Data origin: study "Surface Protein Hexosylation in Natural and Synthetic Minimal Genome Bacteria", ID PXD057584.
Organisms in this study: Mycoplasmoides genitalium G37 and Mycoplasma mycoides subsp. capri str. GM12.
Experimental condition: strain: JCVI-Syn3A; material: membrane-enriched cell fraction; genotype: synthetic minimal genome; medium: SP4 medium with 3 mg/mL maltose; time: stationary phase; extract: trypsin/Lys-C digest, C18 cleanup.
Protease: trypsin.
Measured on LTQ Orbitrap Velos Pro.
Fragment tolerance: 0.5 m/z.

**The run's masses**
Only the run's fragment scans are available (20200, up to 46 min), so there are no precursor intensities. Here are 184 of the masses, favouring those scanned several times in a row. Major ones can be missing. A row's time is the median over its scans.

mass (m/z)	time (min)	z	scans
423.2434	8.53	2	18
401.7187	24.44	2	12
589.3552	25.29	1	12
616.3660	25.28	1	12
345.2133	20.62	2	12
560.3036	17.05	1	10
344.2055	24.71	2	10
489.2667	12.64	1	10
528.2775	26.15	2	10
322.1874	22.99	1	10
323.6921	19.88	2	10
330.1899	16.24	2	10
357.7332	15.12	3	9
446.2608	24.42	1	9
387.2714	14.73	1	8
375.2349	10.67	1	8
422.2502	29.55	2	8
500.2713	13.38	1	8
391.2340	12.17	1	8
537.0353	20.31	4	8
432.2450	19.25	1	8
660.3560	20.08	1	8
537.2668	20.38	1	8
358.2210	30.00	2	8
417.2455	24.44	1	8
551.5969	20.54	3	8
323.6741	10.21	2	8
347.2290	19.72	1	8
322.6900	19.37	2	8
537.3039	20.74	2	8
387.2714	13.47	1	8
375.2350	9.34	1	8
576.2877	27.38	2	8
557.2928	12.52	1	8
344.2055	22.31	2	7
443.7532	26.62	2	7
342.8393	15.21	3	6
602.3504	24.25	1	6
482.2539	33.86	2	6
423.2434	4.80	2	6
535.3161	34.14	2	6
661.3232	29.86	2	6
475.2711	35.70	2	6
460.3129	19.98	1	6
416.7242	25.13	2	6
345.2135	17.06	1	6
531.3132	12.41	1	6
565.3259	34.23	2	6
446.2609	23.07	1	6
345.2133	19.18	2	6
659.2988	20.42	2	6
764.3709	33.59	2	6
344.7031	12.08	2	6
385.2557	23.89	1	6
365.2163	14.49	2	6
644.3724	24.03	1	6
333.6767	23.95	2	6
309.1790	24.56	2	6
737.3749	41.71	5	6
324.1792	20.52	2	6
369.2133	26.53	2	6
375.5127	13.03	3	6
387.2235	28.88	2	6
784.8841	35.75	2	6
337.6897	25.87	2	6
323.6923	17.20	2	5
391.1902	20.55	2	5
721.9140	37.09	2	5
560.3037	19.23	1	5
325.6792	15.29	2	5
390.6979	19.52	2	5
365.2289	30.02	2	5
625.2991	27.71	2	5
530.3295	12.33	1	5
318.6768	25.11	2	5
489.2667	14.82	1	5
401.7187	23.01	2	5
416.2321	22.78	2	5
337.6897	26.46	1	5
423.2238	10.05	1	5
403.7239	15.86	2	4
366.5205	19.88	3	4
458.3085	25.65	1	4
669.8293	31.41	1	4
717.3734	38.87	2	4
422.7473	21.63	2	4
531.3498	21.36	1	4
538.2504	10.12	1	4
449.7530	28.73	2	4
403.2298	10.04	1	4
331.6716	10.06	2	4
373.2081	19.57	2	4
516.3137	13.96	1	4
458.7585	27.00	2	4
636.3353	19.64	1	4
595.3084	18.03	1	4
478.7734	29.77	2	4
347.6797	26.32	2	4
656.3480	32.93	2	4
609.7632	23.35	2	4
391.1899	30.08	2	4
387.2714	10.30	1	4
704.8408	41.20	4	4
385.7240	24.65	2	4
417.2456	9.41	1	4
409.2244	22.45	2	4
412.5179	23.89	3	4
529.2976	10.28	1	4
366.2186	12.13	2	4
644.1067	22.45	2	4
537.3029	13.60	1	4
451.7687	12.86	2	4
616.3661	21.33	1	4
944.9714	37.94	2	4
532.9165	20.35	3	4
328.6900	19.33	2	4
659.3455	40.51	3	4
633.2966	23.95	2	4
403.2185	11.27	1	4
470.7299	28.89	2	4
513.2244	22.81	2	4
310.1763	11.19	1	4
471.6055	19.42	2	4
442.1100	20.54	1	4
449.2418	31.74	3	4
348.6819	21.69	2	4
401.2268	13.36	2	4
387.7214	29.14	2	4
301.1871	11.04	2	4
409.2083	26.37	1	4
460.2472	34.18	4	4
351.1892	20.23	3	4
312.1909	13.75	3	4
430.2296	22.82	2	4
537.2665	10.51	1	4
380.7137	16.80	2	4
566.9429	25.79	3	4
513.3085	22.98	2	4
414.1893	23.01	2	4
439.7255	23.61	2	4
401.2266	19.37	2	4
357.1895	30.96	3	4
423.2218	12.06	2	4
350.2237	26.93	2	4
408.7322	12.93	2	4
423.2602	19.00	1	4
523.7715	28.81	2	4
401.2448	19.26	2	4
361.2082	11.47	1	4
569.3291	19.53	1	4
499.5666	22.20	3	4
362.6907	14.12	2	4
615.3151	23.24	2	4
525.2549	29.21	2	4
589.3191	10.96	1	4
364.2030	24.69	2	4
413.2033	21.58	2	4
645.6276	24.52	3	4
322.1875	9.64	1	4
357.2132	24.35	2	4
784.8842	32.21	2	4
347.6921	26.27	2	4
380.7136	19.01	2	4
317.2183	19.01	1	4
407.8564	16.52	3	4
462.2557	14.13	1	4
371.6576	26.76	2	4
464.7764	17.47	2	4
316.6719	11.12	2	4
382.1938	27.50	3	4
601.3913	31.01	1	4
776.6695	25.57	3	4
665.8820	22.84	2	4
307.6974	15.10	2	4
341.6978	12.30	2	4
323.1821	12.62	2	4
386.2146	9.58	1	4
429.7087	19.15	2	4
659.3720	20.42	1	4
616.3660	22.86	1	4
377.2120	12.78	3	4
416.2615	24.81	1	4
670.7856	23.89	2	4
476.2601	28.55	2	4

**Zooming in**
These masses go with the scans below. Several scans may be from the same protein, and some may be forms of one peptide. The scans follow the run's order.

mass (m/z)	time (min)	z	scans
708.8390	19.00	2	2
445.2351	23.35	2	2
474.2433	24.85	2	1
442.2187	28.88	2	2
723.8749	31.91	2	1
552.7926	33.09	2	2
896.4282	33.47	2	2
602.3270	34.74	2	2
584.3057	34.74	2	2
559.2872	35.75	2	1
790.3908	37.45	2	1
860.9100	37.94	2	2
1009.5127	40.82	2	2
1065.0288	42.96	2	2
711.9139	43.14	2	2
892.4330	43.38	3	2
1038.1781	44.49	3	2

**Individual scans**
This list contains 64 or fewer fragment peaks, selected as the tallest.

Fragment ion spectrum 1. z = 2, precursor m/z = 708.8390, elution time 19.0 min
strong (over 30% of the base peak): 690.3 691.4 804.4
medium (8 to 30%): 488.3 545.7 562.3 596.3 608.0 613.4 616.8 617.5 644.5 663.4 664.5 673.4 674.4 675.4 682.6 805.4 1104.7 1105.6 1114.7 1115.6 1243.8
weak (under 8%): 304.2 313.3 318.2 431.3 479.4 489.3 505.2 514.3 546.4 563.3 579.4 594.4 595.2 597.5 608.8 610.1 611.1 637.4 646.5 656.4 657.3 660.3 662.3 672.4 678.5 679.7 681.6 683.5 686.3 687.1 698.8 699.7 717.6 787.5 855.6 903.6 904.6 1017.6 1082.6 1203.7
Identified fragments: y3 +NGK = 318.2 | y5 +DE = 562.3 | y6 +Q = 690.3 | y7 +N = 804.4 | y9 +NV = 1017.6 | y10 +S = 1104.7 | y11(2+) +Q = 616.8 | b3 +IAQ = 313.3 | b5 +SN = 514.3 | b6 +V = 613.4 | b8 +NQ = 855.6 | y6-H2O = 672.4 | y6-NH3 = 673.4 | y11-H2O(2+) = 608.0 | b6-NH3 = 596.3 | b10-NH3 = 1082.6 | y5 13C = 563.3 | b6-NH3 13C = 597.5 | y7 13C = 805.4 | y10 13C = 1105.6
Proposed sequence: IAQSNVNQDENGK
ID confidence: 99%
Also possible: none close

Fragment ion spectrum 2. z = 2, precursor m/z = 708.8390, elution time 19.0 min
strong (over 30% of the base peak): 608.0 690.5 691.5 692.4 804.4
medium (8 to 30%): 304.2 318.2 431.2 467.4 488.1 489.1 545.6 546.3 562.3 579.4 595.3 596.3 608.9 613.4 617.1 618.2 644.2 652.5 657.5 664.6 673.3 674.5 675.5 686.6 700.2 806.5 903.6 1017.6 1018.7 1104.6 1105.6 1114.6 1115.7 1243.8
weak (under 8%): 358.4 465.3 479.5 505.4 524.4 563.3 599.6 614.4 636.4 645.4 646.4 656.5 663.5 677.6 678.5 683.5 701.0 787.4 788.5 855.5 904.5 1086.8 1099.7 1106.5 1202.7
Same precursor as scan 1 and at about the same time. The peaks in common include that scan's b8, y3, y5, y6, y7, y9, y10 and y11(2+).
Identified fragments: y3 +NGK = 318.2 | y5 +DE = 562.3 | y6 +Q = 690.5 | y7 +N = 804.4 | y8 +V = 903.6 | y9 +N = 1017.6 | y10 +S = 1104.6 | y11(2+) +Q = 617.1 | y12(2+) +A = 652.5 | b6 = 613.4 | b8 +NQ = 855.5 | b10 +DE = 1099.7 | y6-NH3 = 673.3 | y7-NH3 = 787.4 | y11-H2O(2+) = 608.0 | b6-H2O = 595.3 | b6-NH3 = 596.3 | p-H2O(2+) = 700.2 | y5 13C = 563.3 | b6 13C = 614.4 | y8 13C = 904.5 | y9 13C = 1018.7 | y10 13C = 1105.6
Proposed sequence: IAQSNVNQDENGK
ID confidence: 99%
Also possible: none close

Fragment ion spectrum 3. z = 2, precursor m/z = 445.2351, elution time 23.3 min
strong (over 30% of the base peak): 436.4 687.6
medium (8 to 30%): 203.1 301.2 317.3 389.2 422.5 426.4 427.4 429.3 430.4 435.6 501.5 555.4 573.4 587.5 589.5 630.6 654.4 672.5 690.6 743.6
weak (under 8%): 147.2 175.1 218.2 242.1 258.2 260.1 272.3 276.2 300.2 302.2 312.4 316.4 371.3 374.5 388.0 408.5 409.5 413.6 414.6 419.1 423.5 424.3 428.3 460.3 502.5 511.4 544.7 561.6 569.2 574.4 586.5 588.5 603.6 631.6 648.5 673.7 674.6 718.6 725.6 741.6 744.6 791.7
Identified fragments: y1 +K = 147.2 | y2 +A = 218.2 | y3 +V = 317.3 | y4 +I = 430.4 | y5 +A = 501.5 | y6 +E = 630.6 | y7 +G = 687.6 | y8(2+) +S = 388.0 | b2 +DS = 203.1 | b4 +GE = 389.2 | b5 +A = 460.3 | b6 +I = 573.4 | b7 +V = 672.5 | b8 +A = 743.6 | b3-H2O = 242.1 | b4-H2O = 371.3 | b6-H2O = 555.4 | b7-H2O = 654.4 | a2 = 175.1 | p-H2O(2+) = 436.4 | y5 13C = 502.5 | b6 13C = 574.4 | y6 13C = 631.6 | b7 13C = 673.7 | b8 13C = 744.6
Proposed sequence: DSGEAIVAK
ID confidence: 99%
Also possible: none close

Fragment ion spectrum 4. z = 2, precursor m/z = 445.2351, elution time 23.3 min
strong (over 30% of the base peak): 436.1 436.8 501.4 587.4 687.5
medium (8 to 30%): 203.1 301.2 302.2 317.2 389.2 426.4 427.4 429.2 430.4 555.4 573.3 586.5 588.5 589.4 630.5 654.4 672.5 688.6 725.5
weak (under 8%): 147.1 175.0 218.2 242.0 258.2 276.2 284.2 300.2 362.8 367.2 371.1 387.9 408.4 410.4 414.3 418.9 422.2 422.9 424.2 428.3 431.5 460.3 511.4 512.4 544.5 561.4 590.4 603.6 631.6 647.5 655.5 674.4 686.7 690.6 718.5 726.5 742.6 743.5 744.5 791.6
The same precursor as scan 3 and at about the same time. Recurring here: scan 3's b7, b8, y1, y2, y3, y5, y6 and y7.
Identified fragments: y1 +K = 147.1 | y2 +A = 218.2 | y3 +V = 317.2 | y5 +AI = 501.4 | y6 +E = 630.5 | y7 +G = 687.5 | b2 +DS = 203.1 | b4 +GE = 389.2 | b5 +A = 460.3 | b6 +I = 573.3 | b7 +V = 672.5 | b8 +A = 743.5 | b4-H2O = 371.1 | b6-H2O = 555.4 | b7-H2O = 654.4 | b8-H2O = 725.5 | a2 = 175.0 | p-H2O(2+) = 436.1 | y6 13C = 631.6 | b7-H2O 13C = 655.5 | y7 13C = 688.6 | b8-H2O 13C = 726.5 | b8 13C = 744.5
Proposed sequence: DSGEAIVAK
ID confidence: 99%
Also possible: none close

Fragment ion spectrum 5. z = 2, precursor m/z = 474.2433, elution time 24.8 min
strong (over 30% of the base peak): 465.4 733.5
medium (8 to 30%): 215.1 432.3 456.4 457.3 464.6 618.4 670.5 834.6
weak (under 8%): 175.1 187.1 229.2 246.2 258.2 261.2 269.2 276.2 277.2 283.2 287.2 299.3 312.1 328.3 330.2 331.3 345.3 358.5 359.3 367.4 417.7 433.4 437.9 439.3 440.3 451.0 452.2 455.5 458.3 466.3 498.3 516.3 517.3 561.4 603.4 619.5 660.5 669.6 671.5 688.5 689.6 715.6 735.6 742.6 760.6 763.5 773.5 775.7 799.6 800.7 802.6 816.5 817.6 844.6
Identified fragments: y1 +R = 175.1 | y3 +GI = 345.3 | y4 +S = 432.3 | y5 +E = 561.4 | y6 +G = 618.4 | y7 +D = 733.5 | y8 +T = 834.6 | y8(2+) = 417.7 | b2 +IT = 215.1 | b3 +D = 330.2 | b5 +GE = 516.3 | b6 +S = 603.4 | b8 +GI = 773.5 | y8-H2O = 816.5 | b5-H2O = 498.3 | a2 = 187.1 | p-H2O(2+) = 465.4 | y4 13C = 433.4 | b5 13C = 517.3 | y6 13C = 619.5
Proposed sequence: ITDGESGIR
ID confidence: 99%
Also possible: none close

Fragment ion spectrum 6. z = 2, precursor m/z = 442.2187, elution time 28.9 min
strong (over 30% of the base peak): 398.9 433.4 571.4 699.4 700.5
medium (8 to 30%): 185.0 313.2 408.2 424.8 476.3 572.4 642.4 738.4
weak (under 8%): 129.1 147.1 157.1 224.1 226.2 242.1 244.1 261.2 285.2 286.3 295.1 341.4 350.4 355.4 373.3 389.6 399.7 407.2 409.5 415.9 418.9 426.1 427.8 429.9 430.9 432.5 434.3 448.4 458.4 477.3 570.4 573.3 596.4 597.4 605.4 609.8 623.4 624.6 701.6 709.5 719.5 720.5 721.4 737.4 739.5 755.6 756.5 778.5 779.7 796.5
Identified fragments: y2 +NK = 261.2 | y3 +F = 408.2 | y4 +Y = 571.4 | y5 +A = 642.4 | y6 +G = 699.4 | y6(2+) = 350.4 | y7 +P = 796.5 | y7(2+) = 398.9 | b2 +SP = 185.0 | b3 +G = 242.1 | b4 +A = 313.2 | b5 +Y = 476.3 | b6 +F = 623.4 | b7 +N = 737.4 | b3-H2O = 224.1 | b4-H2O = 295.1 | b7-NH3 = 720.5 | a4 = 285.2 | p-H2O(2+) = 433.4 | b5 13C = 477.3 | y4 13C = 572.4 | b6 13C = 624.6 | y6 13C = 700.5 | b7-NH3 13C = 721.4
Proposed sequence: SPGAYFNK
ID confidence: 99%
Also possible: none close

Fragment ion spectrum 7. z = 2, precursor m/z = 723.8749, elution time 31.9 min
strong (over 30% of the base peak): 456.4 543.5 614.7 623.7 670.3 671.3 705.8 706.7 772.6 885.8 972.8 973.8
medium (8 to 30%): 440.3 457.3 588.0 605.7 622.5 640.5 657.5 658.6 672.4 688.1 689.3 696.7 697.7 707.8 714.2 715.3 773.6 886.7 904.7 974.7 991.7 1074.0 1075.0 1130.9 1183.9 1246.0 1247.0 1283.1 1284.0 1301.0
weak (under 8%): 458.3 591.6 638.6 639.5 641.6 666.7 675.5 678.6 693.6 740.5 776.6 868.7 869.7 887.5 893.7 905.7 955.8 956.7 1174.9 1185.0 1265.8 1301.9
Identified fragments: y4 = 456.4 | y5 +S = 543.5 | y7 +TQ = 772.6 | y8 +L = 885.8 | y9 +S = 972.8 | y10 +T = 1074.0 | y11 +G = 1130.9 | y12 +N[Deamidated] = 1246.0 | y12(2+) = 623.7 | b7 = 675.5 | b8 +T = 776.6 | b9 +Q = 904.7 | b10 +S = 991.7 | b13 +PIV = 1301.0 | y8-NH3 = 868.7 | y9-NH3 = 955.8 | b7-H2O = 657.5 | b7-NH3 = 658.6 | b12-H2O = 1183.9 | p-H2O(2+) = 715.3 | y7 13C = 773.6 | b9 13C = 905.7 | y9 13C = 973.8 | y10 13C = 1075.0 | b12-H2O 13C = 1185.0 | y12 13C = 1247.0 | b13 13C = 1301.9
Proposed sequence: SNN[Deamidated]GTSLTQSPIVK
ID confidence: 90%
Also possible: SN[Deamidated]NGTSLTQSPIVK [5%]

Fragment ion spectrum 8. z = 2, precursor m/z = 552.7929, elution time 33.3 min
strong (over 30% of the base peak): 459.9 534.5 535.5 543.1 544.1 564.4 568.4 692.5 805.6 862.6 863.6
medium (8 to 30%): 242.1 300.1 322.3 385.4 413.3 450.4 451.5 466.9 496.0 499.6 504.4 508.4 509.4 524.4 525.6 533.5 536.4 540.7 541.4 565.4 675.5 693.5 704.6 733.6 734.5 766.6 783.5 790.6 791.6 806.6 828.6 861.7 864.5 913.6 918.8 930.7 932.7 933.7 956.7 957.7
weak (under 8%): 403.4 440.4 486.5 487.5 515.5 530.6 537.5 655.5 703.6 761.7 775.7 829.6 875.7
Identified fragments: y2 +FR = 322.3 | y3 +Q = 450.4 | y4 +N = 564.4 | y5 +Q = 692.5 | y6 +L = 805.6 | y6(2+) = 403.4 | y7(2+) +L = 459.9 | b3 +GEL = 300.1 | b4 +L = 413.3 | b5 +Q = 541.4 | b6 +N = 655.5 | b7 +Q = 783.5 | y8-H2O(2+) = 515.5 | b8-NH3 = 913.6 | a4 = 385.4 | y8(2+) or b5-NH3 = 524.4 | y4 13C = 565.4 | y5 13C = 693.5 | y6 13C = 806.6
Proposed sequence: GELLQNQFR
ID confidence: 99%
Also possible: none close

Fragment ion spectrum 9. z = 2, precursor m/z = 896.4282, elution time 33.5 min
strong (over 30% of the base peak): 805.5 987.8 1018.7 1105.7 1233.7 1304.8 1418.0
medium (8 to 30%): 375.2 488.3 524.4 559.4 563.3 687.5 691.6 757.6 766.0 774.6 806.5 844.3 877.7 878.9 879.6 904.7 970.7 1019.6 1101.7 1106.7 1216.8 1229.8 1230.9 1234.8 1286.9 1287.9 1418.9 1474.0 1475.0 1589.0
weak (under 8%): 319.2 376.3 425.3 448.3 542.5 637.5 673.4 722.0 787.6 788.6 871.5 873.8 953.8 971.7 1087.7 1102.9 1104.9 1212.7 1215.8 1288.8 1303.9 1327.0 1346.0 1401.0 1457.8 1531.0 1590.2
Identified fragments: y3 +N[Deamidated]GK = 319.2 | y4 +E = 448.3 | y5 +D = 563.3 | y6 +Q = 691.6 | y7 +N = 805.5 | y8 +V = 904.7 | y9 +N = 1018.7 | y10 +S = 1105.7 | y11 +Q = 1233.7 | y12 +A = 1304.8 | y13 +I = 1418.0 | y14 +I = 1531.0 | y14(2+) = 766.0 | b3 +NFI = 375.2 | b4 +I = 488.3 | b5 +A = 559.4 | b6 +Q = 687.5 | b7 +S = 774.6 | b9 +NV = 987.8 | b10 +N = 1101.7 | b11 +Q = 1229.8 | b13 +DE = 1474.0 | b14 +N[Deamidated] = 1589.0 | y6-H2O = 673.4 | y7-H2O = 787.6 | y7-NH3 = 788.6 | y10-H2O = 1087.7 | y11-H2O = 1215.8 | y11-NH3 = 1216.8 | y13-NH3 = 1401.0 | b5-NH3 = 542.5 | b7-NH3 = 757.6 | b8-NH3 = 871.5 | b9-NH3 = 970.7 | b11-NH3 = 1212.7 | b12-H2O = 1327.0 | b3 13C = 376.3 | y7 13C = 806.5 | b9-NH3 13C = 971.7 | y9 13C = 1019.6 | b10 13C = 1102.9 | y10 13C = 1106.7 | b11 13C = 1230.9 | y11 13C = 1234.8 | y13 13C = 1418.9 | b13 13C = 1475.0 | b14 13C = 1590.2
Proposed sequence: NFIIAQSNVNQDEN[Deamidated]GK
ID confidence: 95%
Also possible: none close

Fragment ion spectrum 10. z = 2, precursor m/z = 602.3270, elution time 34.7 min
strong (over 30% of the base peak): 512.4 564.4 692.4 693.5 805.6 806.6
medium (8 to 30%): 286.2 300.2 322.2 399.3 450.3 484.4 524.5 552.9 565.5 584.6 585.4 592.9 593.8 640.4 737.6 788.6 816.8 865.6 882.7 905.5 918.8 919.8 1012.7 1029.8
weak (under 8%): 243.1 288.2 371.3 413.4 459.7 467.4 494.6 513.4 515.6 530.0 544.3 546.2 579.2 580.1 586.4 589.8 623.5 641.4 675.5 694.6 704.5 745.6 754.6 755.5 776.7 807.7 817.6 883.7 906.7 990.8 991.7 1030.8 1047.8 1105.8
Compared with scan 8, the neutral mass is about 99.07 Da heavier. Recurring here: scan 8's y2, y3, y4, y5 and y6. Moved by the same mass: scan 8's b3 to 399.3 (b4 here), b4 to 512.4 (b5 here), b5 to 640.4 (b6 here), b6 to 754.6 (b7 here), b7 to 882.7 (b8 here).
Identified fragments: y2 +FR = 322.2 | y3 +Q = 450.3 | y4 +N = 564.4 | y5 +Q = 692.4 | y6 +L = 805.6 | y7 +L = 918.8 | y8(2+) +E = 524.5 | y9(2+) +G = 552.9 | b3 +VGE = 286.2 | b4 +L = 399.3 | b5 +L = 512.4 | b6 +Q = 640.4 | b7 +N = 754.6 | b8 +Q = 882.7 | b9 +F = 1029.8 | y5-NH3 = 675.5 | b6-NH3 = 623.5 | b7-NH3 = 737.6 | b8-NH3 = 865.6 | a4 = 371.3 | a5 = 484.4 | b5 13C = 513.4 | y4 13C = 565.5 | b6 13C = 641.4 | y5 13C = 693.5 | y6 13C = 806.6 | b8 13C = 883.7 | y7 13C = 919.8
Proposed sequence: VGELLQNQFR
ID confidence: 99%
Also possible: none close

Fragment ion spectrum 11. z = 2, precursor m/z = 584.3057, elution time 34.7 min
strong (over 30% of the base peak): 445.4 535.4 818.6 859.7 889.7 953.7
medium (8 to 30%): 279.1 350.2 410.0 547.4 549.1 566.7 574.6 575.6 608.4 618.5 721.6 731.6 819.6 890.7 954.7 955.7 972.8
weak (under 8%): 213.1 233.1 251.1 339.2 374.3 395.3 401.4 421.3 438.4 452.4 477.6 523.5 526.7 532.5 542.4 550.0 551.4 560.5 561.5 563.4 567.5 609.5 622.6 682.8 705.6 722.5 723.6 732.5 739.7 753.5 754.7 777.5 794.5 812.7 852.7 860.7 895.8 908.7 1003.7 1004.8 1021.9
Identified fragments: y3 +NLK = 374.3 | y4 +A = 445.4 | y5 +Y = 608.4 | y6 +I = 721.6 | y7 +P = 818.6 | y7(2+) = 410.0 | y8 +A = 889.7 | b2 +YD = 279.1 | b3 +A = 350.2 | b5 +PI = 560.5 | b7 +YA = 794.5 | b5-H2O = 542.4 | b6-H2O = 705.6 | b9-H2O = 1003.7 | a2 = 251.1 | y5 13C = 609.5 | y6 13C = 722.5 | y7 13C = 819.6 | y8 13C = 890.7
Proposed sequence: YDAPIYANLK
ID confidence: 99%
Also possible: none close

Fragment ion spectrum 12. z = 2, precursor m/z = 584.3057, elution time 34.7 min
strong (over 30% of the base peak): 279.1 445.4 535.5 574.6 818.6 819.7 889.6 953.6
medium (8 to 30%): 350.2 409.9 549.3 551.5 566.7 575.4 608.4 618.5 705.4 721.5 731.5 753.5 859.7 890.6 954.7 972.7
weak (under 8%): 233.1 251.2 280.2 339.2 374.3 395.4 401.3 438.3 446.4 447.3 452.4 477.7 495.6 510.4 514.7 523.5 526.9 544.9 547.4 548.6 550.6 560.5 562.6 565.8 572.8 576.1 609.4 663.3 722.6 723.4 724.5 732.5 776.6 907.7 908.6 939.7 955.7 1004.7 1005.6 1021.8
Same precursor as scan 11 and at about the same time. Recurring here: scan 11's b5, y3, y4, y5, y6, y7, y7(2+) and y8.
Identified fragments: y3 +NLK = 374.3 | y4 +A = 445.4 | y5 +Y = 608.4 | y6 +I = 721.5 | y7 +P = 818.6 | y7(2+) = 409.9 | y8 +A = 889.6 | y9 +D = 1004.7 | b2 +YD = 279.1 | b3 +A = 350.2 | b4 +P = 447.3 | b5 +I = 560.5 | b6 +Y = 723.4 | b8 +AN = 908.6 | b6-H2O = 705.4 | a2 = 251.2 | p-H2O(2+) = 575.4 | y4 13C = 446.4 | y5 13C = 609.4 | y6 13C = 722.6 | b6 13C = 724.5 | y7 13C = 819.7 | y8 13C = 890.6 | y9 13C = 1005.6
Proposed sequence: YDAPIYANLK
ID confidence: 99%
Also possible: none close

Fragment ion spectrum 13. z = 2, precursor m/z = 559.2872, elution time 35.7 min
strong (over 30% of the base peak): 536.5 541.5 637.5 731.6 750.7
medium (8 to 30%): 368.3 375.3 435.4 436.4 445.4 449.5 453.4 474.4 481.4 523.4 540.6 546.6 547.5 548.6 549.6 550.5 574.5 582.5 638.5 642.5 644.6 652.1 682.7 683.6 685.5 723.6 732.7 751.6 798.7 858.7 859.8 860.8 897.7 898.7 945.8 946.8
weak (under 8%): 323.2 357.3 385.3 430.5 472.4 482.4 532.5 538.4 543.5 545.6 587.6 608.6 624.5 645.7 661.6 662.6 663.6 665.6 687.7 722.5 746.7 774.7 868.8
Identified fragments: y3 +PYR = 435.4 | y4 +T = 536.5 | y5 +T = 637.5 | y6 +I = 750.7 | y7 +F = 897.7 | y7(2+) = 449.5 | b3 +YGF = 368.3 | b4 +I = 481.4 | b5 +T = 582.5 | b6 +T = 683.6 | b6-H2O = 665.6 | a4 = 453.4 | y3 13C = 436.4 | b4 13C = 482.4 | y5 13C = 638.5 | y6 13C = 751.6 | y7 13C = 898.7
Proposed sequence: YGFITTPYR
ID confidence: 98%
Also possible: none close

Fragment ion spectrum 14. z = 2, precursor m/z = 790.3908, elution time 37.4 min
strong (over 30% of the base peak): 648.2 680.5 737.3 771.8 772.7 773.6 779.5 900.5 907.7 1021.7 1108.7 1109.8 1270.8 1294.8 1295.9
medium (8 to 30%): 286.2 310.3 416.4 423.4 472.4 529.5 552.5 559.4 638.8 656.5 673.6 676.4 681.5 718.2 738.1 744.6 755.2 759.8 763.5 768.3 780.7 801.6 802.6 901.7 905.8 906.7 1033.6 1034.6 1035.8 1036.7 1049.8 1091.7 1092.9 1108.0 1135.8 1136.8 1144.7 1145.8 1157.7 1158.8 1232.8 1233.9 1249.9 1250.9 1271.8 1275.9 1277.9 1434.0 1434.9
Identified fragments: y2 +YK = 310.3 | y3 +I = 423.4 | y4 +E = 552.5 | y5 +Q = 680.5 | y6 +V = 779.5 | y7 +Q = 907.7 | y8 +N = 1021.7 | y9 +S = 1108.7 | y10 +W = 1294.8 | y10(2+) = 648.2 | b2 +[Carbamidomethyl]-ID = 286.2 | b3 +W = 472.4 | b4 +S = 559.4 | b6 +NQ = 801.6 | b7 +V = 900.5 | b9 +QE = 1157.7 | b10 +I = 1270.8 | y9-NH3 = 1091.7 | b5-NH3 = 656.5 | y5 13C = 681.5 | b7 13C = 901.7 | y9-NH3 13C = 1092.9 | y9 13C = 1109.8 | b9 13C = 1158.8 | b10 13C = 1271.8 | y10 13C = 1295.9
Proposed sequence: [Carbamidomethyl]-IDWSNQVQEIYK
ID confidence: 70%
Also possible: none close

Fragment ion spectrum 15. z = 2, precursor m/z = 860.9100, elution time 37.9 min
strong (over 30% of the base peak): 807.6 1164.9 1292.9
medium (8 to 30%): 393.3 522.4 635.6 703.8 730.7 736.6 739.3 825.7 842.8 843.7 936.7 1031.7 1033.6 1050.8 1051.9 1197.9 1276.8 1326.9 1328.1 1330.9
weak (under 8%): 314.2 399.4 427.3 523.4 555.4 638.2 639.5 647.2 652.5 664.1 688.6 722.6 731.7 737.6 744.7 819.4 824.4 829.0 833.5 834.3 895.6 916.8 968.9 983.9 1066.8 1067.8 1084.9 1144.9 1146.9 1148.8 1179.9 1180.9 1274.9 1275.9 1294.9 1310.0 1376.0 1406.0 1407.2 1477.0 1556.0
Identified fragments: y6 = 688.6 | y8 +DI = 916.8 | y9 +D = 1031.7 | y10 +I = 1144.9 | y12 +GE = 1330.9 | y13(2+) +I = 722.6 | b9 = 1033.6 | b10 +D = 1148.8 | y5-H2O = 555.4
Proposed sequence: YNIGEIDDIDNLGNR
ID confidence: 90%
Also possible: none close

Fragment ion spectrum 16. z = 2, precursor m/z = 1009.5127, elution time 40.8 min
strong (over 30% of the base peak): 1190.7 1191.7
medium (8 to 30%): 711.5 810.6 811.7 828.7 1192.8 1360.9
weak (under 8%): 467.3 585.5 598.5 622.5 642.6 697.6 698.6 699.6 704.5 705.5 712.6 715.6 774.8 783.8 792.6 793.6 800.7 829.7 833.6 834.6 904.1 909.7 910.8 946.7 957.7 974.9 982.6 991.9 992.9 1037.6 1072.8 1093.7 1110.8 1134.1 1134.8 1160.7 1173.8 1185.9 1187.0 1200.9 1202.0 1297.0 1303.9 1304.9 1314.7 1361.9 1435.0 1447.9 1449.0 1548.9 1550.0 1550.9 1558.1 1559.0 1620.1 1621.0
Identified fragments: y6 = 704.5 | y7 +E = 833.6 | y8 +L = 946.7 | y10 +PF = 1190.7 | y11 +I = 1303.9 | y12 +G = 1360.9 | y13 +S = 1447.9 | y14 +T = 1548.9 | b8 = 715.6 | b9 +I = 828.7 | b11 +PF = 1072.8 | b12 +L = 1185.9 | b8-H2O = 697.6 | y15(2+) or b9-H2O = 810.6 | y6 13C = 705.5 | b9 13C = 829.7 | y7 13C = 834.6 | y10 13C = 1191.7 | y12 13C = 1361.9 | y13 13C = 1449.0
Proposed sequence: IVSVATSGIPFLENDDANR
ID confidence: 99%
Also possible: none close

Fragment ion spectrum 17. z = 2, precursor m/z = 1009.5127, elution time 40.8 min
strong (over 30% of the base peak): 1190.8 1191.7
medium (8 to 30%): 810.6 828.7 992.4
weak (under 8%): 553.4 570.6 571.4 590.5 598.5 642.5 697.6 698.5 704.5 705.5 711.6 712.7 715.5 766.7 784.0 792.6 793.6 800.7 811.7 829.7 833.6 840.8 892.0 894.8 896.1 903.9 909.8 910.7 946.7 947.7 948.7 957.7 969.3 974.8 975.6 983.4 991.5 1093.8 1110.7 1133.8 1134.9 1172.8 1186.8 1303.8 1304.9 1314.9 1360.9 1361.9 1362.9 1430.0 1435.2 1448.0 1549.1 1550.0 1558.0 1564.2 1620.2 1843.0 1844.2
The same precursor as scan 16 and at about the same time. Recurring here: scan 16's y6, y7, y8, y10, y11, y12, y13 and y14.
Identified fragments: y6 = 704.5 | y7 +E = 833.6 | y8 +L = 946.7 | y9 +F = 1093.8 | y10 +P = 1190.8 | y11 +I = 1303.8 | y12 +G = 1360.9 | y13 +S = 1448.0 | y14 +T = 1549.1 | b6 = 571.4 | b9 +SGI = 828.7 | b8-H2O = 697.6 | y15(2+) or b9-H2O = 810.6 | b8-H2O 13C = 698.5 | y6 13C = 705.5 | b9 13C = 829.7 | y8 13C = 947.7 | y10 13C = 1191.7 | y11 13C = 1304.9 | y12 13C = 1361.9 | y14 13C = 1550.0
Proposed sequence: IVSVATSGIPFLENDDANR
ID confidence: 99%
Also possible: none close

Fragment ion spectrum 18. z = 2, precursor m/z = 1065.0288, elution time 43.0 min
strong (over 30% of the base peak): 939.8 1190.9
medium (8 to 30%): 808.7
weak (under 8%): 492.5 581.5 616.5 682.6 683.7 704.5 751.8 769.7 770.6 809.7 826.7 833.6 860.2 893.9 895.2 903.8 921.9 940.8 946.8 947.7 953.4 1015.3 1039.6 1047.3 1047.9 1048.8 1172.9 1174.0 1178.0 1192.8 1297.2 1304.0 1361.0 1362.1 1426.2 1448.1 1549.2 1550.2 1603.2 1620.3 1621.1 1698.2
Compared with scan 16, the neutral mass is about 111.03 Da heavier. Shared peaks include scan 16's y6, y7, y8, y10, y11, y12, y13 and y14. Shifted by that mass: scan 16's b9 to 939.8 (b10 here), b12 to 1297.2 (b13 here).
Identified fragments: y6 = 704.5 | y7 +E = 833.6 | y8 +L = 946.8 | y10 +PF = 1190.9 | y11 +I = 1304.0 | y12 +G = 1361.0 | y13 +S = 1448.1 | y14 +T = 1549.2 | y15 +A = 1620.3 | y17(2+) +SV = 903.8 | b6 = 581.5 | b7 +T = 682.6 | b10 +SGI = 939.8 | b13 +PFL = 1297.2 | b5-H2O = 492.5 | b8-H2O = 751.8 | b9-H2O = 808.7 | b10-H2O = 921.9 | b7 13C = 683.7 | b10 13C = 940.8 | y8 13C = 947.7 | y12 13C = 1362.1 | y14 13C = 1550.2 | y15 13C = 1621.1
Proposed sequence: [Gln->pyro-Glu]-QIVSVATSGIPFLENDDANR
ID confidence: 99%
Also possible: none close

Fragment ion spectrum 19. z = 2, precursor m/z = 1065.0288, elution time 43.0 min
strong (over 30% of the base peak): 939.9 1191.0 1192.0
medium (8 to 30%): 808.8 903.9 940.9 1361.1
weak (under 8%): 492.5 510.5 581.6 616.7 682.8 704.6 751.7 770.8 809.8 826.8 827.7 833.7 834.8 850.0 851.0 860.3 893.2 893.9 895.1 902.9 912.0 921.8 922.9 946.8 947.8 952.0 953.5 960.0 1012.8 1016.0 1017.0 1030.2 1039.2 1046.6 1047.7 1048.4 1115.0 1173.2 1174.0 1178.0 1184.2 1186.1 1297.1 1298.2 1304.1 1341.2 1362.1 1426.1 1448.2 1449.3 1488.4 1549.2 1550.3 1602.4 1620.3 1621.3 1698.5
The same precursor as scan 18 and at about the same time. The peaks in common include scan 18's b7, b10, y6, y7, y8, y10, y12 and y17(2+).
Identified fragments: y6 = 704.6 | y7 +E = 833.7 | y8 +L = 946.8 | y10 +PF = 1191.0 | y12 +GI = 1361.1 | y16(2+) = 860.3 | y17(2+) +S = 903.9 | b6 = 581.6 | b7 +T = 682.8 | b9 +SG = 826.8 | b10 +I = 939.9 | b14 = 1426.1 | b5-H2O = 492.5 | b8-H2O = 751.7 | b9-H2O = 808.8 | b10-H2O = 921.8 | b9 13C = 827.7 | y7 13C = 834.8 | b10 13C = 940.9 | y8 13C = 947.8 | y10 13C = 1192.0 | y12 13C = 1362.1
Proposed sequence: [Gln->pyro-Glu]-QIVSVATSGIPFLENDDANR
ID confidence: 99%
Also possible: none close

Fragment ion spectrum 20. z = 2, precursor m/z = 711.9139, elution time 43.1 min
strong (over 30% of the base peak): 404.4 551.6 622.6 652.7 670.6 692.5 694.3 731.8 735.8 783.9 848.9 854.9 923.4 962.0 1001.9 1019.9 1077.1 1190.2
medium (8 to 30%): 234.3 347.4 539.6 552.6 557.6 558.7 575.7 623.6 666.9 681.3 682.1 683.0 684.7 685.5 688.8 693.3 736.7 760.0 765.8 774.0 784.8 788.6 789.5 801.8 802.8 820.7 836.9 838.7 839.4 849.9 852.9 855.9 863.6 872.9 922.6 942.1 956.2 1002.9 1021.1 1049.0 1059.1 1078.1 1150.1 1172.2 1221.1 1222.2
Identified fragments: y2 +SK = 234.3 | y4 +GI = 404.4 | y5 +F = 551.6 | y6 +A = 622.6 | y7 +L = 735.8 | y8 +L = 848.9 | y9 +L = 962.0 | y10 +S = 1049.0 | y11 +T = 1150.1 | y12 +A = 1221.1 | b6 = 575.7 | b7 +L = 688.8 | b8 +L = 801.8 | b9 +A = 872.9 | b10 +F = 1019.9 | b11 +G = 1077.1 | b12 +I = 1190.2 | b6-H2O = 557.6 | b8-H2O = 783.9 | b10-H2O = 1001.9 | y3 or a4 = 347.4 | y5 13C = 552.6 | b6-H2O 13C = 558.7 | y6 13C = 623.6 | y7 13C = 736.7 | b8-H2O 13C = 784.8 | b8 13C = 802.8 | y8 13C = 849.9 | b10-H2O 13C = 1002.9 | b11 13C = 1078.1
Proposed sequence: TTATSLLLAFGISK
ID confidence: 99%
Also possible: none close

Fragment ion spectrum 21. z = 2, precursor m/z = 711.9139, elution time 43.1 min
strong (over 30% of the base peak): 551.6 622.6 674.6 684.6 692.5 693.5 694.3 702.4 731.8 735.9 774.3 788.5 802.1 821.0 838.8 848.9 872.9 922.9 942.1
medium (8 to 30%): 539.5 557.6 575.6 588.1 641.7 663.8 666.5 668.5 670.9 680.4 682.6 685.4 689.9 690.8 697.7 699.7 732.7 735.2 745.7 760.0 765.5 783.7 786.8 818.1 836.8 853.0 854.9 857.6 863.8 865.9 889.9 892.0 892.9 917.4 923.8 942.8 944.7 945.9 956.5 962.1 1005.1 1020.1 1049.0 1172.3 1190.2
The same precursor as scan 20 and at about the same time. Recurring here: scan 20's b10, b12, y5, y6, y7, y8, y9 and y10.
Identified fragments: y5 = 551.6 | y6 +A = 622.6 | y7 +L = 735.9 | y8 +L = 848.9 | y9 +L = 962.1 | y10 +S = 1049.0 | b6 = 575.6 | b9 +LLA = 872.9 | b10 +F = 1020.1 | b12 +GI = 1190.2 | b6-H2O = 557.6 | b8-H2O = 783.7
Proposed sequence: TTATSLLLAFGISK
ID confidence: 99%
Also possible: none close

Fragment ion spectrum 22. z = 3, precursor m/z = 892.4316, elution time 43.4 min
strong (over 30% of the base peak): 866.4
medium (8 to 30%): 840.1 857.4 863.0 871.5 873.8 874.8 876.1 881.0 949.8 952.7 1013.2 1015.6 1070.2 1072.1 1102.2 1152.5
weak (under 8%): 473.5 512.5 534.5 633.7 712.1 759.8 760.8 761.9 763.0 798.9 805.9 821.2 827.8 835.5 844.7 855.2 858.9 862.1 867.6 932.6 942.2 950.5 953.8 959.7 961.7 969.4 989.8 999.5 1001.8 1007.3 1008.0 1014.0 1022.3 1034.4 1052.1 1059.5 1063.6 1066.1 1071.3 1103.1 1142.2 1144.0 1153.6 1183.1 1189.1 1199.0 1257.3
Identified fragments: -
Proposed sequence: unidentified

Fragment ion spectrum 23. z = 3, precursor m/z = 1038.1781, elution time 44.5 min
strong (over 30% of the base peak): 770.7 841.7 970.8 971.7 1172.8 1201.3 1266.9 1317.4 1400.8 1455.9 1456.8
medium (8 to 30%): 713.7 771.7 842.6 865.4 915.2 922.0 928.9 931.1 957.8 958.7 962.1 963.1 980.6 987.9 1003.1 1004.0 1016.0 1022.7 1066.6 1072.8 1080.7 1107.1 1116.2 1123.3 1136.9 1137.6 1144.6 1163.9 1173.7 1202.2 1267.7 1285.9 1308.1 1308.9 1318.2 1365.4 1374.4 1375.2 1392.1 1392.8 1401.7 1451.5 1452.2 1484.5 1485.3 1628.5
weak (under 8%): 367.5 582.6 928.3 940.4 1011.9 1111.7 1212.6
Identified fragments: y3 +YGK = 367.5 | y5 +TN = 582.6 | y6 +M = 713.7 | y7 +G = 770.7 | y8 +A = 841.7 | y9 +E = 970.8 | y11 +MA = 1172.8 | y12 +I = 1285.9 | y17(2+) = 957.8 | b20(2+) = 1136.9 | b24-H2O(2+) = 1308.1 | y7 13C = 771.7 | y8 13C = 842.6 | y11 13C = 1173.7
Proposed sequence: VITPVFEGLNEKELEEIMAEAGMTNYGK
ID confidence: 90%
Also possible: none close

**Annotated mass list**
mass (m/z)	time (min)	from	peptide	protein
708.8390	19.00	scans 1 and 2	IAQSNVNQDENGK	rpoB
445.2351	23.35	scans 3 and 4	DSGEAIVAK	rpoB
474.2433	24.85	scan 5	ITDGESGIR	rpoB
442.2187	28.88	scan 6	SPGAYFNK	rpoB
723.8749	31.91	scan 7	SNN[Deamidated]GTSLTQSPIVK (site uncertain)	rpoB
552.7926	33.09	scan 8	GELLQNQFR	rpoB
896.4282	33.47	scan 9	NFIIAQSNVNQDEN[Deamidated]GK	rpoB
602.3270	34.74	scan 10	VGELLQNQFR	rpoB
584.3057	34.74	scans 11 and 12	YDAPIYANLK	rpoB
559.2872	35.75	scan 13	YGFITTPYR	rpoB
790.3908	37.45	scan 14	[Carbamidomethyl]-IDWSNQVQEIYK (uncertain)	rpoB, if the peptide is right
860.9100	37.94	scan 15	YNIGEIDDIDNLGNR	rpoB
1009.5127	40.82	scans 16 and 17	IVSVATSGIPFLENDDANR	rpoB
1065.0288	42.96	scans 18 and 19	[Gln->pyro-Glu]-QIVSVATSGIPFLENDDANR	rpoB
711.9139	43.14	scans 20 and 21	TTATSLLLAFGISK	rpoB
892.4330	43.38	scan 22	not assigned	-
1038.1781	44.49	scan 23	VITPVFEGLNEKELEEIMAEAGMTNYGK	a variant or close relative of rpoB

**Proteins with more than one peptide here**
- Scans 1, 2, 3, 4, 5, 6, 7, 8, 9, 10, 11, 12, 13, 15, 16, 17, 18, 19, 20, 21 and 23: 15 peptides of DNA-directed RNA polymerase subunit beta (rpoB, Q6MRX6, Mycoplasma mycoides) or of its close relatives. Scan 14 may belong here too.